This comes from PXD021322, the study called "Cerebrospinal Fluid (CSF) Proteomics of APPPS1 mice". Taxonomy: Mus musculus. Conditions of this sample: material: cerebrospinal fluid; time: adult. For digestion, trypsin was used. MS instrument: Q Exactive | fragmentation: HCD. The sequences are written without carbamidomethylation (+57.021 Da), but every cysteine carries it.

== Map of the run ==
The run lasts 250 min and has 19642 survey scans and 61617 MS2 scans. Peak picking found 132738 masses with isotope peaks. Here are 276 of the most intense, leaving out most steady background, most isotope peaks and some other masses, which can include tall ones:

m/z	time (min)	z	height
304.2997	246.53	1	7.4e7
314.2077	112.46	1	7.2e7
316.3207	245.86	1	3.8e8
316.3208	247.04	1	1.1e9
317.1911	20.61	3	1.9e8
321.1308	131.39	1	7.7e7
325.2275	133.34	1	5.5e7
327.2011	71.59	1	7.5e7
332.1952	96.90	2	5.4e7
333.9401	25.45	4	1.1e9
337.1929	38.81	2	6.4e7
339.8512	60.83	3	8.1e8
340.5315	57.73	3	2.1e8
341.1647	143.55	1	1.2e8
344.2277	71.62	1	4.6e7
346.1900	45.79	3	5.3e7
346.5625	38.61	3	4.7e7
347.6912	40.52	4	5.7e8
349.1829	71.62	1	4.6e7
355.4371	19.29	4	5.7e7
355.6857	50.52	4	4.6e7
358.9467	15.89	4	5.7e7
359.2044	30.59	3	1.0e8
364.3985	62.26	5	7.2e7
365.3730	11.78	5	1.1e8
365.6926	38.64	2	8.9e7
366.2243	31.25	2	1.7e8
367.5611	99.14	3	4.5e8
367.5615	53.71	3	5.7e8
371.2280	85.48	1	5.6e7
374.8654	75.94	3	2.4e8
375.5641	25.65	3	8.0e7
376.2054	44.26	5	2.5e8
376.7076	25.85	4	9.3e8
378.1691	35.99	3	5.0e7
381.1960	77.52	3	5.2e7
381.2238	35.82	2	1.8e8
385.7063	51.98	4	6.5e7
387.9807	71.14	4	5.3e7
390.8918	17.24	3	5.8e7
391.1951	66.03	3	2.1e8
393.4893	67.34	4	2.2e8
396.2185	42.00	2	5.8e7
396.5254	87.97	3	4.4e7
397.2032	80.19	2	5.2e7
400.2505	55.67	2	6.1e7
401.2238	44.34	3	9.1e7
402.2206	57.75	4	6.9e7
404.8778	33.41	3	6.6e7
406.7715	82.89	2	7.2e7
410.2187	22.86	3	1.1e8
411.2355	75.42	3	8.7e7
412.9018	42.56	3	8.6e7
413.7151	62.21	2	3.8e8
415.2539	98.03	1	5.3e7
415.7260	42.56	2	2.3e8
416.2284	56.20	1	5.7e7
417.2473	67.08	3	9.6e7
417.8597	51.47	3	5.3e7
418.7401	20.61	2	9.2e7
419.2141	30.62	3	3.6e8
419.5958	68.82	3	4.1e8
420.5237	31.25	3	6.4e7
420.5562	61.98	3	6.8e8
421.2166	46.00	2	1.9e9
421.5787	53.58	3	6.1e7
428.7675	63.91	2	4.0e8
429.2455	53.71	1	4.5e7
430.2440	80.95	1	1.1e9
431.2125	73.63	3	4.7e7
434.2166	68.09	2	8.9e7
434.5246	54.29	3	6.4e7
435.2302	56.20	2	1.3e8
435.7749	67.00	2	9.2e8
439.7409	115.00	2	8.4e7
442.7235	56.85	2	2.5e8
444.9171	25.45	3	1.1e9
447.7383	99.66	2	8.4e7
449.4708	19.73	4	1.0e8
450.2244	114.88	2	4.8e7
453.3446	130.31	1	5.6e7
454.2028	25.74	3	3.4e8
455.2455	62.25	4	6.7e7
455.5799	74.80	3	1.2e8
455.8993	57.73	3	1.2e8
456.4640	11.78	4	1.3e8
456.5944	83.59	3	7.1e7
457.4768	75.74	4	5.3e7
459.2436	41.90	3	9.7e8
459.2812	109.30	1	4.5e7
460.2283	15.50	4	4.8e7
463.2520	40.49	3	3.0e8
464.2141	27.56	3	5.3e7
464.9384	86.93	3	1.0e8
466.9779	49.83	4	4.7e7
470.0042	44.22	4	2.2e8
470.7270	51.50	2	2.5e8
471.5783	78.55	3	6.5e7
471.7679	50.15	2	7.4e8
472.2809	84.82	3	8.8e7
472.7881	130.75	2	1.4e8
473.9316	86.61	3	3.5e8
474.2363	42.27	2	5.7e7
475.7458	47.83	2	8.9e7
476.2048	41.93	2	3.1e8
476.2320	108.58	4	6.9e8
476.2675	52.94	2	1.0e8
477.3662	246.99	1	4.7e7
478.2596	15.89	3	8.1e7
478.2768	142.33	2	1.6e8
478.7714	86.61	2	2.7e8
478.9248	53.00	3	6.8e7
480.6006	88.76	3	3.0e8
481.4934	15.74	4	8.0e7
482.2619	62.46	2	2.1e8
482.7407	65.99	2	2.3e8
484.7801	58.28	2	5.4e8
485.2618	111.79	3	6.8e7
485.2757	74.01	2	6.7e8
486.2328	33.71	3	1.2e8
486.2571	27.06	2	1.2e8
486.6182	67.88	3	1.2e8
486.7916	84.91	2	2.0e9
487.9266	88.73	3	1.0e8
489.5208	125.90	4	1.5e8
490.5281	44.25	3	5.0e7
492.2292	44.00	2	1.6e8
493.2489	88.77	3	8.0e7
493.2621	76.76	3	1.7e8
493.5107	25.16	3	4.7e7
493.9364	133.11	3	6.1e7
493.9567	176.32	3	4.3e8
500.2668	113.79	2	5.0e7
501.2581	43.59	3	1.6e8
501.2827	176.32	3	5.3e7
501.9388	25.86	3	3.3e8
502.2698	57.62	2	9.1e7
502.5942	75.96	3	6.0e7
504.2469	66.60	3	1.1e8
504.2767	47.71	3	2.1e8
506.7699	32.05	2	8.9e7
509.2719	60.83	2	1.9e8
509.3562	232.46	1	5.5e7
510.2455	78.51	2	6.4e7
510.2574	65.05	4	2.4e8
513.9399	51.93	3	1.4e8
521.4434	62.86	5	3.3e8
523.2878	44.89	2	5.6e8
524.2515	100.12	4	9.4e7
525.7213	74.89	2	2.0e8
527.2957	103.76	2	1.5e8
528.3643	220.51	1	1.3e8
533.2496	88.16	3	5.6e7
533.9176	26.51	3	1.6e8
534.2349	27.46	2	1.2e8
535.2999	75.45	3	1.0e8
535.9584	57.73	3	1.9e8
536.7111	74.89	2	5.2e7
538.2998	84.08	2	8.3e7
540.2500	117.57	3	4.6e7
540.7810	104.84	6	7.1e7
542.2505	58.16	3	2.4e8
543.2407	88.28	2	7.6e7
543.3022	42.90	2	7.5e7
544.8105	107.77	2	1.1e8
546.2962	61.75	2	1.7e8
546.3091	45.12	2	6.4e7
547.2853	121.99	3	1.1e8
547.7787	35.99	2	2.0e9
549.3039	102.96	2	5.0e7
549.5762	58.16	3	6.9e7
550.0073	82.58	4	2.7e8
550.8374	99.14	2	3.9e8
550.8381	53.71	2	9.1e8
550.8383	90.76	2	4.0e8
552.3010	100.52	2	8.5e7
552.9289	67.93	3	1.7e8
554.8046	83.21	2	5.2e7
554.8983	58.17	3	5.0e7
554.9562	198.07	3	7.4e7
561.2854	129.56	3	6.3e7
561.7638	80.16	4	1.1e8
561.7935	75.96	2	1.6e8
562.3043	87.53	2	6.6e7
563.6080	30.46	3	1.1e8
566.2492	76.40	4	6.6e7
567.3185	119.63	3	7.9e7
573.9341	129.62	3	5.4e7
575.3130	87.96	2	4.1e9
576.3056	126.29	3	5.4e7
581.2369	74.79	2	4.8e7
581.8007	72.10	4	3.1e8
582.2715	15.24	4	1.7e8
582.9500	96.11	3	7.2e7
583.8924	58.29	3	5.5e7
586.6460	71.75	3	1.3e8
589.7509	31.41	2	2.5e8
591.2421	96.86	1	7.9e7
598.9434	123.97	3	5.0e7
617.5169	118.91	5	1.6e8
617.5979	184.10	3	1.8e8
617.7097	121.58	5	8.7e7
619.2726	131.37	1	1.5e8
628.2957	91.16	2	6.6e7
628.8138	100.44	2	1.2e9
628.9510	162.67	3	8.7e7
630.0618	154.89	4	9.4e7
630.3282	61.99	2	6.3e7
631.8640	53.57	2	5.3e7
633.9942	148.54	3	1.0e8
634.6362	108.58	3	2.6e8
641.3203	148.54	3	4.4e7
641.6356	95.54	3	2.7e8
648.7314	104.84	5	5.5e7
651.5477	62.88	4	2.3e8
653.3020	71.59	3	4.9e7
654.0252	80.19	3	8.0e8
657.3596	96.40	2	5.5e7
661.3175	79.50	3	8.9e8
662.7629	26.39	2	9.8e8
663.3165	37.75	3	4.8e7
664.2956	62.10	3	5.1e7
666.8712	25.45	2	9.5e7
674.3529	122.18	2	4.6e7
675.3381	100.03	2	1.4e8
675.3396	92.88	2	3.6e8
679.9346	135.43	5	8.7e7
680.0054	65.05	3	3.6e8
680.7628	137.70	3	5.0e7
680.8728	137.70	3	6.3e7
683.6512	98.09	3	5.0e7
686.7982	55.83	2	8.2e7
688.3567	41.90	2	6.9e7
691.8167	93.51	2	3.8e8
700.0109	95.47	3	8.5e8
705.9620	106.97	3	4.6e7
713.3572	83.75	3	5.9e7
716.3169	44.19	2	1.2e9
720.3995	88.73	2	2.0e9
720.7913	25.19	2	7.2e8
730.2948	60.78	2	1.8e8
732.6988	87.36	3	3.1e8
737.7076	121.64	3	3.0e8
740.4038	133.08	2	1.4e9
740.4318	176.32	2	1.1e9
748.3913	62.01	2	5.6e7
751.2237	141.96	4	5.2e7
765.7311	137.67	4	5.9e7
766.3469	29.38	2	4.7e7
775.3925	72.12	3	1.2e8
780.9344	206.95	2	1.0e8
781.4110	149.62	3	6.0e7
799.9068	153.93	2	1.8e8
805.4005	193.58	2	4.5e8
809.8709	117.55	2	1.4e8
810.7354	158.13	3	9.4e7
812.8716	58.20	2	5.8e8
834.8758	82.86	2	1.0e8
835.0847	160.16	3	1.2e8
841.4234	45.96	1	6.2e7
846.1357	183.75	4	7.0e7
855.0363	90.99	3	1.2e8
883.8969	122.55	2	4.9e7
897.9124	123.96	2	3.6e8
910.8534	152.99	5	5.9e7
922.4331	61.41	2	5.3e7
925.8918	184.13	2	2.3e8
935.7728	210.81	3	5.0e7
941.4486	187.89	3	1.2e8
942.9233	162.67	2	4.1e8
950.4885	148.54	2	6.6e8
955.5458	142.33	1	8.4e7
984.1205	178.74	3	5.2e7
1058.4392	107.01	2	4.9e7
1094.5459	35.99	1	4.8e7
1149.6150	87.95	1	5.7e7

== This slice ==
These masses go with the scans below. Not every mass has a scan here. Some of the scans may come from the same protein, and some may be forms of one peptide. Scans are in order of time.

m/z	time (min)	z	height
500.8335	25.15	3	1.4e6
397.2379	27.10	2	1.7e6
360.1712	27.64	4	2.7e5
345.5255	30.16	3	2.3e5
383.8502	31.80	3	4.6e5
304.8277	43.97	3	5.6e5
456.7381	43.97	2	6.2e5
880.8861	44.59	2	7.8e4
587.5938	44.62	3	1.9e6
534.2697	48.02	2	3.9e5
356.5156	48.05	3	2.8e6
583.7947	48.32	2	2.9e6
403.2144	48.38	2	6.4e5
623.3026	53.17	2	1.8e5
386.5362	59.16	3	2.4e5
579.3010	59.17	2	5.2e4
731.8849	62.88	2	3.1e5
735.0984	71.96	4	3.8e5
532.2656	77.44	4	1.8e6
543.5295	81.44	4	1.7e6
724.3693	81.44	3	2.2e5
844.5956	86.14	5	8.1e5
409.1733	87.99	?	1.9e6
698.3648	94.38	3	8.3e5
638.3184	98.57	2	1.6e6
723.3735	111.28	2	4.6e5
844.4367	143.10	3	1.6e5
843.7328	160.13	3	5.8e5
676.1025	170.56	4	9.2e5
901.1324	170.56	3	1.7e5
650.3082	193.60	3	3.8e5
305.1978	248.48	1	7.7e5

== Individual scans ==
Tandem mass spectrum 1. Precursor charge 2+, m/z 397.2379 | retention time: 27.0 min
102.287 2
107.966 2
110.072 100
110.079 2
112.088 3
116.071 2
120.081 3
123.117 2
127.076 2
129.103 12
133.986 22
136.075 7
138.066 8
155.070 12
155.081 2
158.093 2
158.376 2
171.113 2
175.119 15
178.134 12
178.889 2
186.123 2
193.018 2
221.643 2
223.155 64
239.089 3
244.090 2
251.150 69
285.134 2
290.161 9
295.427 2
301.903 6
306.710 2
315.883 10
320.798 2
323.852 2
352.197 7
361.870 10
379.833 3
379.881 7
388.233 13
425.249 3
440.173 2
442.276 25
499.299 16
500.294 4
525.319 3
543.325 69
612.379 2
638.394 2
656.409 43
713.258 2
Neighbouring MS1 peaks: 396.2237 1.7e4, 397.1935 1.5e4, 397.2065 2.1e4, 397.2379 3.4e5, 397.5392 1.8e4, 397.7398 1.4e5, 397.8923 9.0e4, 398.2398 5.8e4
Peak annotations: 175.119 (y1) | 442.276 (y4) | 221.643 (y4++) | 543.325 (y5) | 656.409 (y6) | 251.150 (b2) | 352.197 (b3) | 158.093 (y1-NH3) | 425.249 (y4-NH3) | 525.319 (y5-H2O) | 638.394 (y6-H2O) | 223.155 (a2) | 388.233 (precursor-H2O++) | 171.113 (internal-LG) | 110.072 (imm H) | 112.088 (imm R-NH3)
Candidates:
1. HLTPLGR - probable
From: Limbic system-associated membrane protein (Lsamp, Q8BLK3)

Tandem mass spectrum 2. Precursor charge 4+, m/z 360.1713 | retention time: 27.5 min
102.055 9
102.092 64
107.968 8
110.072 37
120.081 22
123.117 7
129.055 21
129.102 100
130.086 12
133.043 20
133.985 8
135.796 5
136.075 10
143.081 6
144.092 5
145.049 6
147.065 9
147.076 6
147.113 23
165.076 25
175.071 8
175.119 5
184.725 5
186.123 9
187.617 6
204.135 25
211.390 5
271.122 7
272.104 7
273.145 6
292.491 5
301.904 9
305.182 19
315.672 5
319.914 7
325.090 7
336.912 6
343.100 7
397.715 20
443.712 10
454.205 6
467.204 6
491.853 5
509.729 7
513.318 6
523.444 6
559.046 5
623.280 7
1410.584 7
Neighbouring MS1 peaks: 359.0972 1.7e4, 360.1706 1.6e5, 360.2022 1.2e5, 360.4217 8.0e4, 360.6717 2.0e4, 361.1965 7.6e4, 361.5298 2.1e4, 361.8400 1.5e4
Peak annotations: 147.113 (y1) | 204.135 (y2) | 305.182 (y3) | 623.280 (y6) | 454.205 (y8++) | 443.712 (b7++) | 129.102 (y1-H2O) | 130.086 (y1-NH3) | 186.123 (y2-H2O) | 509.729 (y9-H2O++) | 271.122 (b2-H2O) | 272.104 (b2-NH3) | 133.043 (a1) | 102.055 (imm E) | 110.072 (imm H) | 120.081 (imm F)
Candidates:
1. CKLEFHACSTGK - probable
From: Testican-1 (Spock1, Q62288)

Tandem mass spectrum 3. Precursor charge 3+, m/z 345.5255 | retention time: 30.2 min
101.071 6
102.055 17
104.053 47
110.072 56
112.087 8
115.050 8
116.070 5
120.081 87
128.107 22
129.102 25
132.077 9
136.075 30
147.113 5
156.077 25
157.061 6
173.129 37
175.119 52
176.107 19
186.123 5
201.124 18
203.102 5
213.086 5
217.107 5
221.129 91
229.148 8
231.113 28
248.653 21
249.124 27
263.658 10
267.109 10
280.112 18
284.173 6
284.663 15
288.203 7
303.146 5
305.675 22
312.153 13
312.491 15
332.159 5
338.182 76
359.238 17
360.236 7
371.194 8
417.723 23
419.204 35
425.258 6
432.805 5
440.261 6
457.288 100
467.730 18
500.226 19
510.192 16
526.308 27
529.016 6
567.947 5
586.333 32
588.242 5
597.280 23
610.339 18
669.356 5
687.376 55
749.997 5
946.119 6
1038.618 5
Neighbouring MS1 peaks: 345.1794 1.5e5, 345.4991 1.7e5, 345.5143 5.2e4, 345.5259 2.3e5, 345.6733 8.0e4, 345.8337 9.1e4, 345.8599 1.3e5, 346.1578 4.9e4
Peak annotations: 175.119 (y1) | 360.236 (y3) | 457.288 (y4) | 229.148 (y4++) | 586.333 (y5) | 687.376 (y6) | 417.723 (y7++) | 201.124 (b2) | 440.261 (y4-NH3) | 284.663 (y5-H2O++) | 173.129 (a2) | 102.055 (imm E) | 112.087 (imm R-NH3) | 120.081 (imm F)
Candidates:
1. VTFTEPGKR - confident
From: Envelope protein (F630007L15Rik, Q3U4K5)

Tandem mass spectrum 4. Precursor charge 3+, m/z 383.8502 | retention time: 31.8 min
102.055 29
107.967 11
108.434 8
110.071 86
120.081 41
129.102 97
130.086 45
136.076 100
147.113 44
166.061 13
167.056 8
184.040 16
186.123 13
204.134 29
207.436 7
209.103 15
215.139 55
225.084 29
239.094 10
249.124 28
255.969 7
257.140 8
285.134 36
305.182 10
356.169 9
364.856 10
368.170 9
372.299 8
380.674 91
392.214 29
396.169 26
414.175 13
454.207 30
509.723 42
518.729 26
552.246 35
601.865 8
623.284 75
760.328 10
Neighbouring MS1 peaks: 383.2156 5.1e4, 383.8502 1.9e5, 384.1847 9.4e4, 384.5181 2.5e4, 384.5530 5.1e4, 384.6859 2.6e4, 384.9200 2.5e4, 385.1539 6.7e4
Compared with scan 2, the neutral mass is about 288.13 Da lighter. Recurring here: scan 2's y1, y2, y3, y6 and y8++.
Peak annotations: 147.113 (y1) | 204.134 (y2) | 305.182 (y3) | 392.214 (y4) | 552.246 (y5) | 623.284 (y6) | 380.674 (y7++) | 454.207 (y8++) | 518.729 (y9++) | 129.102 (y1-H2O) | 130.086 (y1-NH3) | 186.123 (y2-H2O) | 509.723 (y9-H2O++) | 414.175 (b7-H2O++) | 215.139 (a2) | 209.103 (internal-HA) | 257.140 (internal-FH-CO) | 285.134 (internal-FH) | 356.169 (internal-FHA) | 102.055 (imm E) | 110.071 (imm H) | 120.081 (imm F)
Candidates:
1. LEFHACSTGK - confident
From: Testican-1 (Spock1, Q62288)

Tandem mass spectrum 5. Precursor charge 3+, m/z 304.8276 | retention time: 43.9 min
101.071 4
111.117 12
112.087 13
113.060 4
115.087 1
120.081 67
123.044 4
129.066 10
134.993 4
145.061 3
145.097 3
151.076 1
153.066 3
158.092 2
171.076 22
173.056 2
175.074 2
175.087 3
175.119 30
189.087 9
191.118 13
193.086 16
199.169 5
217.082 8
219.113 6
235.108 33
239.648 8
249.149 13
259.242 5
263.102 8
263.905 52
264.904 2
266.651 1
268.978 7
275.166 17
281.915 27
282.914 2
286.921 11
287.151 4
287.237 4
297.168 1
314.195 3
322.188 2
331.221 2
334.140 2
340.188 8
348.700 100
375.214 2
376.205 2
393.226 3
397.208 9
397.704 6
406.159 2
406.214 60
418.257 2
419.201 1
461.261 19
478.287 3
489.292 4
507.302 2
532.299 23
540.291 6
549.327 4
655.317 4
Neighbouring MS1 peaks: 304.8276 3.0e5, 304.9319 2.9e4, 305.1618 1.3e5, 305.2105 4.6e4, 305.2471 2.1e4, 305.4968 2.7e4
Peak annotations: 175.119 (y1) | 331.221 (y2) | 478.287 (y3) | 239.648 (y3++) | 549.327 (y4) | 275.166 (y4++) | 348.700 (y5++) | 406.214 (y6++) | 217.082 (b2) | 158.092 (y1-NH3) | 314.195 (y2-NH3) | 461.261 (y3-NH3) | 532.299 (y4-NH3) | 266.651 (y4-NH3++) | 340.188 (y5-NH3++) | 397.208 (y6-H2O++) | 397.704 (y6-NH3++) | 189.087 (a2) | 191.118 (internal-FA-CO) | 219.113 (internal-FA) | 235.108 (internal-DF-CO) | 263.102 (internal-DF) | 334.140 (internal-DFA) | 375.214 (internal-AFR) | 112.087 (imm R-NH3) | 120.081 (imm F)
Candidates:
1. TDFAFRR - confident
From: Afamin (Afm, O89020)

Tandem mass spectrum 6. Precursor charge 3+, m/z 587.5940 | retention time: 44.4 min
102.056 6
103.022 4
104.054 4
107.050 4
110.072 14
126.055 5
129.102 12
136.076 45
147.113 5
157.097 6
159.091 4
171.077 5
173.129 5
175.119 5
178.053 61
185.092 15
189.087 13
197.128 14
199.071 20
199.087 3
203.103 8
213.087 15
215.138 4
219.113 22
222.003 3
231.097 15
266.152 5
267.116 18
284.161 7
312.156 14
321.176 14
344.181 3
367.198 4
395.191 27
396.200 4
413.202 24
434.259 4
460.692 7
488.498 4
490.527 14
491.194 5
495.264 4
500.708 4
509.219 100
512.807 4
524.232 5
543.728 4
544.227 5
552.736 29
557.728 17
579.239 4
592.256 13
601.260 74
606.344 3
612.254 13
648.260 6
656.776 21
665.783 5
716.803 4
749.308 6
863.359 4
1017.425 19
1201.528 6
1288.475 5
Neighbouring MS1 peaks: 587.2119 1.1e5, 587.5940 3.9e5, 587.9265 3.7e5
Peak annotations: 175.119 (y1) | 612.254 (y4) | 749.308 (y5) | 863.359 (y6) | 460.692 (y7++) | 1017.425 (y8) | 509.219 (y8++) | 552.736 (y9++) | 1201.528 (y10) | 601.260 (y10++) | 665.783 (y11++) | 500.708 (y8-NH3++) | 543.728 (y9-H2O++) | 544.227 (y9-NH3++) | 592.256 (y10-H2O++) | 656.776 (y11-H2O++) | 199.071 (b2-H2O) | 312.156 (b3-H2O) | 413.202 (b4-H2O) | 102.056 (a1) | 189.087 (a2) | 157.097 (internal-PS-CO) | 185.092 (internal-PS) | 197.128 (internal-LT-H2O) | 203.103 (internal-TE-CO) | 213.087 (internal-TE-H2O) | 215.138 (internal-LT) | 231.097 (internal-TE) | 344.181 (internal-LTE) | 110.072 (imm H) | 136.076 (imm Y)
Candidates:
1. ESLTEPSPGNHNYCR - confident
From: Phosphoinositide-3-kinase-interacting protein 1 (Pik3ip1, Q7TMJ8)

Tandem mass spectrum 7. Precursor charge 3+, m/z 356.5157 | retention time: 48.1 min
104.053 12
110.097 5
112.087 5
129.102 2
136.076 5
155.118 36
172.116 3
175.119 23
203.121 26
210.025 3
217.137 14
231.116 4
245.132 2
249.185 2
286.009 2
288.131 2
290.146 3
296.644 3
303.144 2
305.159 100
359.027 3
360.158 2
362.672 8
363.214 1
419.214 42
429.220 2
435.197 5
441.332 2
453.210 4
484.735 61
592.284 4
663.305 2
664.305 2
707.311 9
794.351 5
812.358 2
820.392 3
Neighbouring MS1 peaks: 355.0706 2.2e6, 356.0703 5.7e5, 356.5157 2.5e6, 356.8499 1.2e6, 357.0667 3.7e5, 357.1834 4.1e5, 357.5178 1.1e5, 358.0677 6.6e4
Peak annotations: 175.119 (y1) | 290.146 (y2) | 305.159 (y4++) | 362.672 (y5++) | 419.214 (y6++) | 484.735 (y7++) | 231.116 (b2) | 429.220 (y3-NH3) | 592.284 (y4-NH3) | 296.644 (y4-NH3++) | 707.311 (y5-NH3) | 820.392 (y6-NH3) | 203.121 (a2) | 217.137 (internal-ML-CO) | 245.132 (internal-ML) | 360.158 (internal-MLD) | 435.197 (internal-DYR) | 104.053 (imm M) | 112.087 (imm R-NH3) | 136.076 (imm Y)
Candidates:
1. VMLDYRDR - confident
From: Afamin (Afm, O89020)

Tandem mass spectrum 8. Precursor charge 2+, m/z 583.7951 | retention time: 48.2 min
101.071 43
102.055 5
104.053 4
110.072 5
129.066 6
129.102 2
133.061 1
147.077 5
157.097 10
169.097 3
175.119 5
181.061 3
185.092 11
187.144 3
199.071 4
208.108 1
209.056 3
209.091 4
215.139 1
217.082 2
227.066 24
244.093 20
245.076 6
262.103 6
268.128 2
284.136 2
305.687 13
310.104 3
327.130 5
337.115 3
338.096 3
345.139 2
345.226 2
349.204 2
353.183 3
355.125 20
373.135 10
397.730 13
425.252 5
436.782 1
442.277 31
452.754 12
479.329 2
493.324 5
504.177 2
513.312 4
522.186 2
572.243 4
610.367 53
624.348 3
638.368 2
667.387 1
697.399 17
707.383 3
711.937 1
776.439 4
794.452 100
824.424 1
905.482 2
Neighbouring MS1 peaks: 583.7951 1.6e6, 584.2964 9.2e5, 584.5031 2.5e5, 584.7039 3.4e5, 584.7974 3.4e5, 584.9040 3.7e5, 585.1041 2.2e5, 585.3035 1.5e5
Peak annotations: 175.119 (y1) | 345.226 (y3) | 442.277 (y4) | 513.312 (y5) | 610.367 (y6) | 305.687 (y6++) | 697.399 (y7) | 349.204 (y7++) | 794.452 (y8) | 397.730 (y8++) | 245.076 (b2) | 373.135 (b3) | 425.252 (y4-NH3) | 776.439 (y8-H2O) | 905.482 (y9-NH3) | 452.754 (y9-H2O++) | 227.066 (b2-H2O) | 355.125 (b3-H2O) | 102.055 (a1) | 217.082 (a2) | 345.139 (a3) | 157.097 (internal-PS-CO) | 169.097 (internal-PA) | 185.092 (internal-PS) | 244.093 (internal-DQ) | 353.183 (internal-PSPA) | 101.071 (imm Q)
Candidates:
1. EDQPSPAPGLR - confident
From: Phosphoinositide-3-kinase-interacting protein 1 (Pik3ip1, Q7TMJ8)

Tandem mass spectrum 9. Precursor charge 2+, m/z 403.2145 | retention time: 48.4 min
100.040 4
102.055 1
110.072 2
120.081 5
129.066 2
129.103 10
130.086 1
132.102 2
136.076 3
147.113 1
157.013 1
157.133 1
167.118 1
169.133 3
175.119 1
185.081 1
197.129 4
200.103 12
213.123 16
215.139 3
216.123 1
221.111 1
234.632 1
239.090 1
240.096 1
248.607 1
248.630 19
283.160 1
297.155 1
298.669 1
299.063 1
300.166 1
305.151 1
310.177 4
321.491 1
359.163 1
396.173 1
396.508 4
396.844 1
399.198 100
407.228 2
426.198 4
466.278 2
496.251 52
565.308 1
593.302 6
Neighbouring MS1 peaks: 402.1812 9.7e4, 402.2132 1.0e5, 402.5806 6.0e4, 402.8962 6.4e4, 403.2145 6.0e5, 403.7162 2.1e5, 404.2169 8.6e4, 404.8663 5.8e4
Peak annotations: 147.113 (y1) | 310.177 (y2) | 407.228 (y3) | 399.198 (b4) | 496.251 (b5) | 129.103 (y1-H2O) | 130.086 (y1-NH3) | 136.076 (imm Y)
Candidates:
1. NQVGPYK - possible
From: Dynein axonemal heavy chain 3 (Dnah3, Q8BW94), if the peptide is right

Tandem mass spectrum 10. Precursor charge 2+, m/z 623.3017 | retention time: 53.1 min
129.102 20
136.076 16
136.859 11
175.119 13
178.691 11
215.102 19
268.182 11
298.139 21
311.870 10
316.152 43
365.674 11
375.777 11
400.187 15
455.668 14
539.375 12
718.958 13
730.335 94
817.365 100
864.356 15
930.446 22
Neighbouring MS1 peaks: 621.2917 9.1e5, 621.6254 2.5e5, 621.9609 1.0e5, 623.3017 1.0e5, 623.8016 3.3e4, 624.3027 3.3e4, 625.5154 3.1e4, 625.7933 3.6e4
Peak annotations: 175.119 (y1) | 730.335 (y6) | 365.674 (y6++) | 817.365 (y7) | 930.446 (y8) | 215.102 (b2) | 316.152 (b3) | 400.187 (y7-H2O++) | 298.139 (b3-H2O)
Candidates:
1. VDTLSPEEEAR - confident
From: Cell growth regulator with EF hand domain protein 1 (Cgref1, Q8R1U2)

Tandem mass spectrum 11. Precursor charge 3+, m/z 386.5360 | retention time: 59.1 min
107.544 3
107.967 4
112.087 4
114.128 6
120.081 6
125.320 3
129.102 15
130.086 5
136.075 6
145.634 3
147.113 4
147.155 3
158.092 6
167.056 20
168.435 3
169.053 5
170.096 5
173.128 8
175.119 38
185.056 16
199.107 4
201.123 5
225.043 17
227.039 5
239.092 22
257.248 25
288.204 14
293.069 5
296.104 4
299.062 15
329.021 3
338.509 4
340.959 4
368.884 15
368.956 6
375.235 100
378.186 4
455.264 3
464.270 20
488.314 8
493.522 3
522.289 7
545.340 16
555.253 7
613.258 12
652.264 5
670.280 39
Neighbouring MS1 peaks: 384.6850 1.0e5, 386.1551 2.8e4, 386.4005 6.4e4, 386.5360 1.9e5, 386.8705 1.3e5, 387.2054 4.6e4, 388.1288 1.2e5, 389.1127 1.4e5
Peak annotations: 175.119 (y1) | 288.204 (y2) | 375.235 (y3) | 488.314 (y4) | 545.340 (y5) | 464.270 (y8++) | 613.258 (b5) | 670.280 (b6) | 158.092 (y1-NH3) | 455.264 (y8-H2O++) | 652.264 (b6-H2O) | 173.128 (internal-LS-CO) | 201.123 (internal-LS) | 112.087 (imm R-NH3)
Candidates:
1. DDRPEGLSLR - confident
From: Afamin (Afm, O89020)

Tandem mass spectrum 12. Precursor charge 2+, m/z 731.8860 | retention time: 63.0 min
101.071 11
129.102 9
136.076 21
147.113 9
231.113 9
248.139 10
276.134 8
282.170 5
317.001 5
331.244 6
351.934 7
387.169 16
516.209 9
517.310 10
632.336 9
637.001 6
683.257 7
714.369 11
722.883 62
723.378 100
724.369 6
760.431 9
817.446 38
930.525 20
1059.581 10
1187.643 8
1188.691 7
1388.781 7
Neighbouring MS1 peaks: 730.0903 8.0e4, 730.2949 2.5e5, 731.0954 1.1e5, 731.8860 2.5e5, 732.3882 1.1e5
Peak annotations: 517.310 (y4) | 632.336 (y5) | 760.431 (y6) | 817.446 (y7) | 1059.581 (y9) | 1187.643 (y10) | 276.134 (b2) | 387.169 (b3-NH3) | 516.209 (b4-NH3) | 101.071 (a1) | 248.139 (a2) | 722.883 (precursor-H2O++) | 723.378 (precursor-NH3++)
Candidates:
1. QFQELGKDTLQR - confident
From: Afamin (Afm, O89020)

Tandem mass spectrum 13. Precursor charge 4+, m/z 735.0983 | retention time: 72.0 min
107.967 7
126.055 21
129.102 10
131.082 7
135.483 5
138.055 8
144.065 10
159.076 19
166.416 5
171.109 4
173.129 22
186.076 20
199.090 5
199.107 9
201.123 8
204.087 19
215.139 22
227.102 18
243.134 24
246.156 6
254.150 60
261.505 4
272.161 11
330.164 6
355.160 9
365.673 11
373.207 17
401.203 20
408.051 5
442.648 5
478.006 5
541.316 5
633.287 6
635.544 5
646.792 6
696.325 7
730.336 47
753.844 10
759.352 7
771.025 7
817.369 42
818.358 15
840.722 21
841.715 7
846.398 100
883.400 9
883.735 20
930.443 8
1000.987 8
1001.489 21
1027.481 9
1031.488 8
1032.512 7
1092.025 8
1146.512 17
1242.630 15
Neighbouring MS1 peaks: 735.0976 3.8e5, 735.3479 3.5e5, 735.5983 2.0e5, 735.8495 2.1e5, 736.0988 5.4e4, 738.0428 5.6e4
Against scan 10, this peptide measures about 1691.78 Da heavier. Recurring here: that scan's y6, y6++, y7 and y8.
Peak annotations: 246.156 (y2) | 633.287 (y5) | 730.336 (y6) | 365.673 (y6++) | 817.369 (y7) | 930.443 (y8) | 1031.488 (y9) | 1146.512 (y10) | 1027.481 (y19++) | 1092.025 (y20++) | 771.025 (y21+++) | 846.398 (y23+++) | 159.076 (b2) | 272.161 (b3) | 401.203 (b4) | 254.150 (b3-H2O) | 131.082 (a2) | 373.207 (a4) | 173.129 (internal-SL-CO) | 199.107 (internal-EP-CO) | 201.123 (internal-SL) | 215.139 (internal-TL) | 227.102 (internal-EP) | 243.134 (internal-LE) | 330.164 (internal-SLE) | 355.160 (internal-PEQ)
Candidates:
1. ASLEPEQEAGHQTEGKVDTLSPEEEAR - confident
From: Cell growth regulator with EF hand domain protein 1 (Cgref1, Q8R1U2)

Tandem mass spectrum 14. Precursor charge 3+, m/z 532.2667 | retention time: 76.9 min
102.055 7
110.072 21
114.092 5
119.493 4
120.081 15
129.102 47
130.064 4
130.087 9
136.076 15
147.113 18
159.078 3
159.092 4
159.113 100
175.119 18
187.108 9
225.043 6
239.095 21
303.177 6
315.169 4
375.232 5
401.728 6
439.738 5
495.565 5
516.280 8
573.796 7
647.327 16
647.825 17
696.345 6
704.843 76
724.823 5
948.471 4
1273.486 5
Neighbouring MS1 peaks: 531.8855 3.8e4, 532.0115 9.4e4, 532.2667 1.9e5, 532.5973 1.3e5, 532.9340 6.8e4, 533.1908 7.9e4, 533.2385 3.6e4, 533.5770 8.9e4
Peak annotations: 175.119 (y1) | 375.232 (y3) | 516.280 (y9++) | 573.796 (y10++) | 647.327 (y11++) | 704.843 (y12++) | 187.108 (b2) | 696.345 (y12-NH3++) | 159.113 (a2) | 159.078 (internal-GT) | 120.081 (imm F) | 647.825 (y11++ M+1)
Candidates:
1. SVDFN[Deamidated]RGTDNITVR - probable
2. SVDFNRGTDN[Deamidated]ITVR - unlikely
Same sequence; the site is what is uncertain.
From: Limbic system-associated membrane protein (Lsamp, Q8BLK3)

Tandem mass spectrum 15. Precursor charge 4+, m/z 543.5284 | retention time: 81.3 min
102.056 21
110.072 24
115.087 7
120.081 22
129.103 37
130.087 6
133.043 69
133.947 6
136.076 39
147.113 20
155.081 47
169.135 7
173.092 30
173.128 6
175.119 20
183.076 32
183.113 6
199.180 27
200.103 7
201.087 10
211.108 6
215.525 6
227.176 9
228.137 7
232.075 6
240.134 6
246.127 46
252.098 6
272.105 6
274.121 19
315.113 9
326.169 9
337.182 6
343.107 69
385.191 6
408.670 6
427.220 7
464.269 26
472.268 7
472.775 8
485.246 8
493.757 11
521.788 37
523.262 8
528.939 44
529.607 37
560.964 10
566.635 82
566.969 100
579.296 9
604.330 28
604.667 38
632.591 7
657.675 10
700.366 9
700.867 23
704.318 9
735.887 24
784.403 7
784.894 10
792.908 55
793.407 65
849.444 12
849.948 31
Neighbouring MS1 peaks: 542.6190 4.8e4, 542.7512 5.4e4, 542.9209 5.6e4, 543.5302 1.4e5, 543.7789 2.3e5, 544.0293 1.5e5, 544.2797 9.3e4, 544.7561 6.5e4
Peak annotations: 175.119 (y1) | 464.269 (y8++) | 521.788 (y9++) | 579.296 (y10++) | 700.366 (y12++) | 735.887 (y13++) | 792.908 (y14++) | 528.939 (y14+++) | 849.444 (y15++) | 566.635 (y15+++) | 604.330 (y16+++) | 657.675 (y17+++) | 201.087 (b2) | 784.403 (y14-NH3++) | 183.076 (b2-H2O) | 343.107 (b3-H2O) | 102.056 (a1) | 173.092 (a2) | 133.043 (imm C(cam)) | 566.969 (y15+++ M+1) | 604.667 (y16+++ M+1) | 793.407 (y14++ M+1)
Candidates:
1. EACIINANKDDRPEGLSLR - confident
From: Afamin (Afm, O89020)

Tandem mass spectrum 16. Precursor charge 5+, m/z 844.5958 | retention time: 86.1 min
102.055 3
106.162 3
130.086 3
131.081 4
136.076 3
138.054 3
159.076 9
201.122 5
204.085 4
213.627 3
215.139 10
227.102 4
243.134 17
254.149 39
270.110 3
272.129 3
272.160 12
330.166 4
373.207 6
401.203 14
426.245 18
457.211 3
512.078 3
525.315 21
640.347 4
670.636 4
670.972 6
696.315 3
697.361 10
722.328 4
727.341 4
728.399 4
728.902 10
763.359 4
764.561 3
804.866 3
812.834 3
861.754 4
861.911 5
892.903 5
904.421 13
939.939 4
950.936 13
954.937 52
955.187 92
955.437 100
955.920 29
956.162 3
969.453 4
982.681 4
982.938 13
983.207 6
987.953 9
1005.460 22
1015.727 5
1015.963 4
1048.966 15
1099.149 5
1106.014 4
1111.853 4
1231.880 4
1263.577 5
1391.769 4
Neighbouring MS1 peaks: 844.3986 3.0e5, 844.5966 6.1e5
Peak annotations: 426.245 (y4) | 213.627 (y4++) | 525.315 (y5) | 640.347 (y6) | 697.361 (y7) | 763.359 (y15++) | 1005.460 (y19++) | 670.636 (y19+++) | 1048.966 (y20++) | 1111.853 (y32+++) | 159.076 (b2) | 272.160 (b3) | 401.203 (b4) | 955.437 (b9) | 254.149 (b3-H2O) | 131.081 (a2) | 373.207 (a4) | 201.122 (internal-SL) | 215.139 (internal-TL) | 227.102 (internal-EP) | 243.134 (internal-LE) | 330.166 (internal-SLE) | 102.055 (imm E) | 670.972 (y19+++ M+1)
Candidates:
1. ASLEPEQEAGHQTEGKVDTLSPEEEARGQAESEGDVPGPR via the M+2 peak - likely
2. ASLEPEQ[Deamidated]EAGHQTEGKVDTLSPEEEARGQAESEGDVPGPR via the M+1 peak - unlikely
3. ASLEPEQEAGHQ[Deamidated]TEGKVDTLSPEEEARGQAESEGDVPGPR via the M+1 peak - unlikely
Deamidation and a 13C precursor both add about 1 Da.
From: Cell growth regulator with EF hand domain protein 1 (Cgref1, Q8R1U2)

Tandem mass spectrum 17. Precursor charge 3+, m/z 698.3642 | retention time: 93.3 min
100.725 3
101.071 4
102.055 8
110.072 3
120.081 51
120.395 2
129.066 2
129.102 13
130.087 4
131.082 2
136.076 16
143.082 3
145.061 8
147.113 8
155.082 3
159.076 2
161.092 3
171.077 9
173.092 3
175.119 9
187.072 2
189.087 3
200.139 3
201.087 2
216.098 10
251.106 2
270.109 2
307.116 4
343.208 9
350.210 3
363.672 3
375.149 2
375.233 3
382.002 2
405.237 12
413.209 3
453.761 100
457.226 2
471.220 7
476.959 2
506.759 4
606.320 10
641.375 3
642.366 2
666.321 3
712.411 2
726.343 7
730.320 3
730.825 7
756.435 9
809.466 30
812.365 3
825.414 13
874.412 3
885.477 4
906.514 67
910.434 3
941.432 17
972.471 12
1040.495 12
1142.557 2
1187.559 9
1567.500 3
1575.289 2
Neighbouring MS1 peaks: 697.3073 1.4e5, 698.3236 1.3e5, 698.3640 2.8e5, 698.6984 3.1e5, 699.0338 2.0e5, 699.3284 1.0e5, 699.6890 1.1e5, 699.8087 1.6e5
Peak annotations: 175.119 (y1) | 343.208 (y3) | 641.375 (y6) | 712.411 (y7) | 809.466 (y8) | 405.237 (y8++) | 906.514 (y9) | 453.761 (y9++) | 145.061 (b2) | 216.098 (b3) | 941.432 (b10) | 471.220 (b10++) | 1040.495 (b11) | 1187.559 (b12) | 129.066 (internal-GA) | 155.082 (internal-PG) | 173.092 (internal-EA-CO) | 201.087 (internal-EA) | 270.109 (internal-PGD) | 101.071 (imm Q) | 102.055 (imm E) | 120.081 (imm F)
Candidates:
1. SGAPGDKEAQVFPPANALPAR - confident
From: Phosphoinositide-3-kinase-interacting protein 1 (Pik3ip1, Q7TMJ8)

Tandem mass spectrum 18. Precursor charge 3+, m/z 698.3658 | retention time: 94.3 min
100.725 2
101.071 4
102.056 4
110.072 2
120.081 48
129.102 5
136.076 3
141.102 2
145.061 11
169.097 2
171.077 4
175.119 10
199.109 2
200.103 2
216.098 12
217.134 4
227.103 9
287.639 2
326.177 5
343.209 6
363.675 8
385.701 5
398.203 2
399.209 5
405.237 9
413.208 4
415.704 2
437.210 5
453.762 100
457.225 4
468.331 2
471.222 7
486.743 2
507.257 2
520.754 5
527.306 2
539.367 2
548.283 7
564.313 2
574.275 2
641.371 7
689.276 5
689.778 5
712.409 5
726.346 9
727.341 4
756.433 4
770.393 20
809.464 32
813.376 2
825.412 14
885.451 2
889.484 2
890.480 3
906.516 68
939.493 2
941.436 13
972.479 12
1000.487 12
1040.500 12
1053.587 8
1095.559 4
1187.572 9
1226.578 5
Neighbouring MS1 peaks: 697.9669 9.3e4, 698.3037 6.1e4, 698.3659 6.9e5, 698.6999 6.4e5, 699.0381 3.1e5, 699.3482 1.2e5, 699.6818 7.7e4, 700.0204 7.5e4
Same precursor as scan 17. Shared peaks include scan 17's y1, y3, y6, y7, y8, y8++, y9 and y9++.
Peak annotations: 175.119 (y1) | 343.209 (y3) | 641.371 (y6) | 712.409 (y7) | 809.464 (y8) | 405.237 (y8++) | 906.516 (y9) | 453.762 (y9++) | 1053.587 (y10) | 939.493 (y18++) | 145.061 (b2) | 216.098 (b3) | 813.376 (b9) | 941.436 (b10) | 471.222 (b10++) | 1040.500 (b11) | 520.754 (b11++) | 1187.572 (b12) | 889.484 (y9-NH3) | 141.102 (internal-AP-CO) | 169.097 (internal-AP) | 200.103 (internal-AQ) | 398.203 (internal-PGDK) | 564.313 (internal-PPANAL) | 101.071 (imm Q) | 102.056 (imm E) | 120.081 (imm F)
Candidates:
1. SGAPGDKEAQVFPPANALPAR - confident
From: Phosphoinositide-3-kinase-interacting protein 1 (Pik3ip1, Q7TMJ8)

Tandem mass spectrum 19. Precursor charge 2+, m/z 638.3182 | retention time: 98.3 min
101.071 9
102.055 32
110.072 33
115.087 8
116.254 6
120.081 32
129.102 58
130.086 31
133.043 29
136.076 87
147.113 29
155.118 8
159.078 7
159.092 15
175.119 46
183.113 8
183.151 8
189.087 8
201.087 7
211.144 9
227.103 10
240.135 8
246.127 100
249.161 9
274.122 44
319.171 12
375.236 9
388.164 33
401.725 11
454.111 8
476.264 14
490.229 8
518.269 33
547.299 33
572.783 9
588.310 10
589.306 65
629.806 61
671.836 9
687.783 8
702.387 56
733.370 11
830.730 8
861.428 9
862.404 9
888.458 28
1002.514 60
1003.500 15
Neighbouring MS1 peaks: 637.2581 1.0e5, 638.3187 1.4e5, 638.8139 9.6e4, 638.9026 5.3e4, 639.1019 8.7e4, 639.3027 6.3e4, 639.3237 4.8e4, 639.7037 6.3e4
Peak annotations: 175.119 (y1) | 319.171 (y3) | 518.269 (y5) | 589.306 (y6) | 702.387 (y7) | 888.458 (y8) | 1002.514 (y9) | 274.122 (b2) | 388.164 (b3) | 133.043 (a1) | 246.127 (a2) | 629.806 (precursor-NH3++) | 101.071 (imm Q) | 159.092 (imm W)
Candidates:
1. CLNWLAAQGSR - confident
From: Phosphoinositide-3-kinase-interacting protein 1 (Pik3ip1, Q7TMJ8)

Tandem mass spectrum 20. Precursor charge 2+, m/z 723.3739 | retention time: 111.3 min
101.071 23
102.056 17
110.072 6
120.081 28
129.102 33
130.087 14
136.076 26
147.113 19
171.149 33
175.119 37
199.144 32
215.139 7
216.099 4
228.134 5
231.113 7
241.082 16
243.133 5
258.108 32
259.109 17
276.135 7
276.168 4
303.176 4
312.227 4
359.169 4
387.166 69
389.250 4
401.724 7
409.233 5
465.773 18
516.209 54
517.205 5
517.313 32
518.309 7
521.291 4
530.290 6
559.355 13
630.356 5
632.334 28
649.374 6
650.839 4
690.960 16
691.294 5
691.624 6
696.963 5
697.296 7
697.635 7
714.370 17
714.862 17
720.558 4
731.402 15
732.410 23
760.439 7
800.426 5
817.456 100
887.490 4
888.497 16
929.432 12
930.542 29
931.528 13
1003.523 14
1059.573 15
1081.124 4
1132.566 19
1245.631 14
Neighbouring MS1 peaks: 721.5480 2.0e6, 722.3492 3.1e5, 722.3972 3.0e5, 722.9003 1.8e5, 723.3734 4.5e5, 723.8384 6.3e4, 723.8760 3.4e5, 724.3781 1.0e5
Against scan 12, this peptide measures about 17.02 Da lighter. Shared peaks include scan 12's y4, y5, y6, y7 and y9. Shifted by that mass: scan 12's b2 to 259.109.
Peak annotations: 175.119 (y1) | 303.176 (y2) | 517.313 (y4) | 632.334 (y5) | 760.439 (y6) | 817.456 (y7) | 409.233 (y7++) | 930.542 (y8) | 465.773 (y8++) | 1059.573 (y9) | 530.290 (y9++) | 259.109 (b2) | 387.166 (b3) | 516.209 (b4) | 929.432 (b8) | 800.426 (y7-NH3) | 521.291 (y9-H2O++) | 231.113 (a2) | 359.169 (a3) | 714.370 (precursor-H2O++) | 714.862 (precursor-NH3++) | 215.139 (internal-TL) | 243.133 (internal-EL) | 258.108 (internal-QE) | 276.135 (internal-FQ) | 101.071 (imm Q) | 102.056 (imm E) | 120.081 (imm F)
Candidates:
1. [Gln->pyro-Glu]-QFQELGKDTLQR - confident
From: Afamin (Afm, O89020)
Likely interfering peptide: VVIEDGVGDAVLTR (2+, m/z 721.90): 199.144 (b2) | 276.168 (y2) | 312.227 (b3) | 389.250 (y3) | 559.355 (y5) | 731.402 (y7) | 887.490 (y9)

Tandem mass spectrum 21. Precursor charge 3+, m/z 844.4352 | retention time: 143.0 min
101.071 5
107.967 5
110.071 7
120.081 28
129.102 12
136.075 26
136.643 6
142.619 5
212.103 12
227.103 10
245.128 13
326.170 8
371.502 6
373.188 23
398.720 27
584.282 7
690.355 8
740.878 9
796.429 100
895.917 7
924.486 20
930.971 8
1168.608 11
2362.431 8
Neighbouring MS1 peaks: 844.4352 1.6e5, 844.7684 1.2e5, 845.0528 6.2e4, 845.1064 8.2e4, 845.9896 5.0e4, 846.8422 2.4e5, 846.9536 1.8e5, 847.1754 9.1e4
Peak annotations: 796.429 (y7) | 398.720 (y7++) | 924.486 (y8) | 1168.608 (y10) | 690.355 (y12++) | 740.878 (y13++) | 326.170 (b3) | 212.103 (internal-PN) | 227.103 (internal-PE) | 245.128 (internal-PF) | 373.188 (internal-PFQ) | 584.282 (internal-PNPFQ) | 101.071 (imm Q) | 120.081 (imm F)
Candidates:
1. LDPEVQQQLTPNPFQPGPEQLR - probable
From: Cell growth regulator with EF hand domain protein 1 (Cgref1, Q8R1U2)

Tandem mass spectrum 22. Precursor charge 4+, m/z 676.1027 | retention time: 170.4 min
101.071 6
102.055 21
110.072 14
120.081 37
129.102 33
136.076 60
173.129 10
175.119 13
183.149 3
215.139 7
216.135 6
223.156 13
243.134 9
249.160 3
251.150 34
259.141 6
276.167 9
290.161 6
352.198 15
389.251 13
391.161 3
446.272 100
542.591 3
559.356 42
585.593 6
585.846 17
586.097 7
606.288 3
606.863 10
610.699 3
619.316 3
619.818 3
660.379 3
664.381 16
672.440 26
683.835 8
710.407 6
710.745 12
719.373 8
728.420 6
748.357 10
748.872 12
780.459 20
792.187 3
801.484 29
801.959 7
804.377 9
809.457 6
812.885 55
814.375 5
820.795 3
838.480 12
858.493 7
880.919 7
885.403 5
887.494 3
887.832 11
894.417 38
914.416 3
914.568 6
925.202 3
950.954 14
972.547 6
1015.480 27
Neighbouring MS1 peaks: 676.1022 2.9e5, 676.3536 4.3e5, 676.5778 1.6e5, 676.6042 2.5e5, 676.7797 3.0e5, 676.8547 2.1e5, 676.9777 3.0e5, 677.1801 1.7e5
Against scan 1, the neutral mass is about 1907.92 Da heavier. The peaks in common include scan 1's b2, b3 and y1.
Peak annotations: 175.119 (y1) | 276.167 (y2) | 389.251 (y3) | 446.272 (y4) | 559.356 (y5) | 672.440 (y6) | 801.484 (y7) | 914.568 (y8) | 251.150 (b2) | 352.198 (b3) | 619.316 (b11++) | 683.835 (b12++) | 748.357 (b13++) | 812.885 (b14++) | 894.417 (b15++) | 950.954 (b16++) | 1015.480 (b17++) | 259.141 (y2-NH3) | 804.377 (b14-NH3++) | 885.403 (b15-H2O++) | 223.156 (a2) | 215.139 (internal-LT) | 243.134 (internal-LE) | 102.055 (imm E) | 110.072 (imm H) | 120.081 (imm F) | 136.076 (imm Y) | 619.818 (b11++ M+1)
Candidates:
1. HLTPLGREFEGEEEYLEILGITR - confident
From: Limbic system-associated membrane protein (Lsamp, Q8BLK3)

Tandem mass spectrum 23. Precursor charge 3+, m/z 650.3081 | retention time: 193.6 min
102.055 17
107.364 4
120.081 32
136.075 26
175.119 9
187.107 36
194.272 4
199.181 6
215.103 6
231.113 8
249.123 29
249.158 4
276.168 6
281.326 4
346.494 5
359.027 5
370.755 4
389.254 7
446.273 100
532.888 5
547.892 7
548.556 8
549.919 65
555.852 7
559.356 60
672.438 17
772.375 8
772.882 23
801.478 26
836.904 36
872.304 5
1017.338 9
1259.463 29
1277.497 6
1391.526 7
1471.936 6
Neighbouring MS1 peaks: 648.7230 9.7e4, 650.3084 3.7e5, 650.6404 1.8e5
Against scan 22, the neutral mass is about 752.48 Da lighter. Shared peaks include that scan's y1, y2, y3, y4, y5, y6 and y7.
Peak annotations: 175.119 (y1) | 276.168 (y2) | 389.254 (y3) | 446.273 (y4) | 559.356 (y5) | 672.438 (y6) | 801.478 (y7) | 772.375 (y13++) | 836.904 (y14++) | 872.304 (b7) | 1277.497 (b10) | 1017.338 (b8-H2O) | 1259.463 (b10-H2O) | 102.055 (a1) | 249.123 (a2) | 120.081 (imm F) | 136.075 (imm Y)
Candidates:
1. EFEGEEEYLEILGITR and a sodium ion in place of a proton (+21.982 Da), position not fixed by the fragments - probable
From: Limbic system-associated membrane protein (Lsamp, Q8BLK3)

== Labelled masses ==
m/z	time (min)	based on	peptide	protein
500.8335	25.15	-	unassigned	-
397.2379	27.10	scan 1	HLTPLGR	Lsamp
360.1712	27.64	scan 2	CKLEFHACSTGK	Spock1
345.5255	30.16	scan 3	VTFTEPGKR	Envelope protein (Q3U4K5)
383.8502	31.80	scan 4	LEFHACSTGK	Spock1
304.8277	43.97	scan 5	TDFAFRR	Afm
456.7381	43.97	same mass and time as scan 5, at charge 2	TDFAFRR	Afm
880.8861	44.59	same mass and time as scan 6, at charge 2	ESLTEPSPGNHNYCR	Pik3ip1
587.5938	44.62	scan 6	ESLTEPSPGNHNYCR	Pik3ip1
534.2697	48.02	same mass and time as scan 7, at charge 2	VMLDYRDR	Afm
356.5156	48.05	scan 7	VMLDYRDR	Afm
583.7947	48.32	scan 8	EDQPSPAPGLR	Pik3ip1
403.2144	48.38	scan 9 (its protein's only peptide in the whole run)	NQVGPYK (only a guess)	Dnah3, if the peptide is right (rests on one peptide)
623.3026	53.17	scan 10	VDTLSPEEEAR	Cgref1
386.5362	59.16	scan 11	DDRPEGLSLR	Afm
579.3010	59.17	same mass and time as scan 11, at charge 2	DDRPEGLSLR	Afm
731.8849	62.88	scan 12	QFQELGKDTLQR	Afm
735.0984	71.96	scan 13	ASLEPEQEAGHQTEGKVDTLSPEEEAR	Cgref1
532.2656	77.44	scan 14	SVDFN[Deamidated]RGTDNITVR (site uncertain)	Lsamp
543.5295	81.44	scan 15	EACIINANKDDRPEGLSLR	Afm
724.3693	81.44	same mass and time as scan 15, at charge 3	EACIINANKDDRPEGLSLR	Afm
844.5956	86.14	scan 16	ASLEPEQEAGHQTEGKVDTLSPEEEARGQAESEGDVPGPR via the M+2 peak (uncertain)	Cgref1
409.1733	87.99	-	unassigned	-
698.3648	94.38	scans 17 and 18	SGAPGDKEAQVFPPANALPAR	Pik3ip1
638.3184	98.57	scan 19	CLNWLAAQGSR	Pik3ip1
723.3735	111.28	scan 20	[Gln->pyro-Glu]-QFQELGKDTLQR	Afm
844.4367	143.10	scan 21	LDPEVQQQLTPNPFQPGPEQLR	Cgref1
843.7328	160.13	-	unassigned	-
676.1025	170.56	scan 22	HLTPLGREFEGEEEYLEILGITR	Lsamp
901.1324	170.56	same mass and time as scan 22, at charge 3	HLTPLGREFEGEEEYLEILGITR	Lsamp
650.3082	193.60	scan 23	EFEGEEEYLEILGITR and a sodium ion in place of a proton (+21.982 Da), position not fixed by the fragments	Lsamp
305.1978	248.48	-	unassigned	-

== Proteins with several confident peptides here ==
- Scans 1, 14, 22 and 23: 4 peptides of Limbic system-associated membrane protein (Lsamp, Q8BLK3). These scans cover residues 31-44 and 167-189 of its 341 residues.
- Scans 2 and 4: 2 peptides of Testican-1 (Spock1, Q62288). These scans cover residues 162-173 of its 442 residues.
- Scans 5, 7, 11, 12, 15 and 20: 5 peptides of Afamin (Afm, O89020). These scans cover residues 69-76, 311-329, 418-429 and 501-507 of its 608 residues.
- Scans 6, 8, 17, 18 and 19: 4 peptides of Phosphoinositide-3-kinase-interacting protein 1 (Pik3ip1, Q7TMJ8). These scans cover residues 35-71 and 121-141 of its 264 residues.
- Scans 10, 13, 16 and 21: 4 peptides of Cell growth regulator with EF hand domain protein 1 (Cgref1, Q8R1U2). These scans cover residues 30-51 and 197-236 of its 281 residues.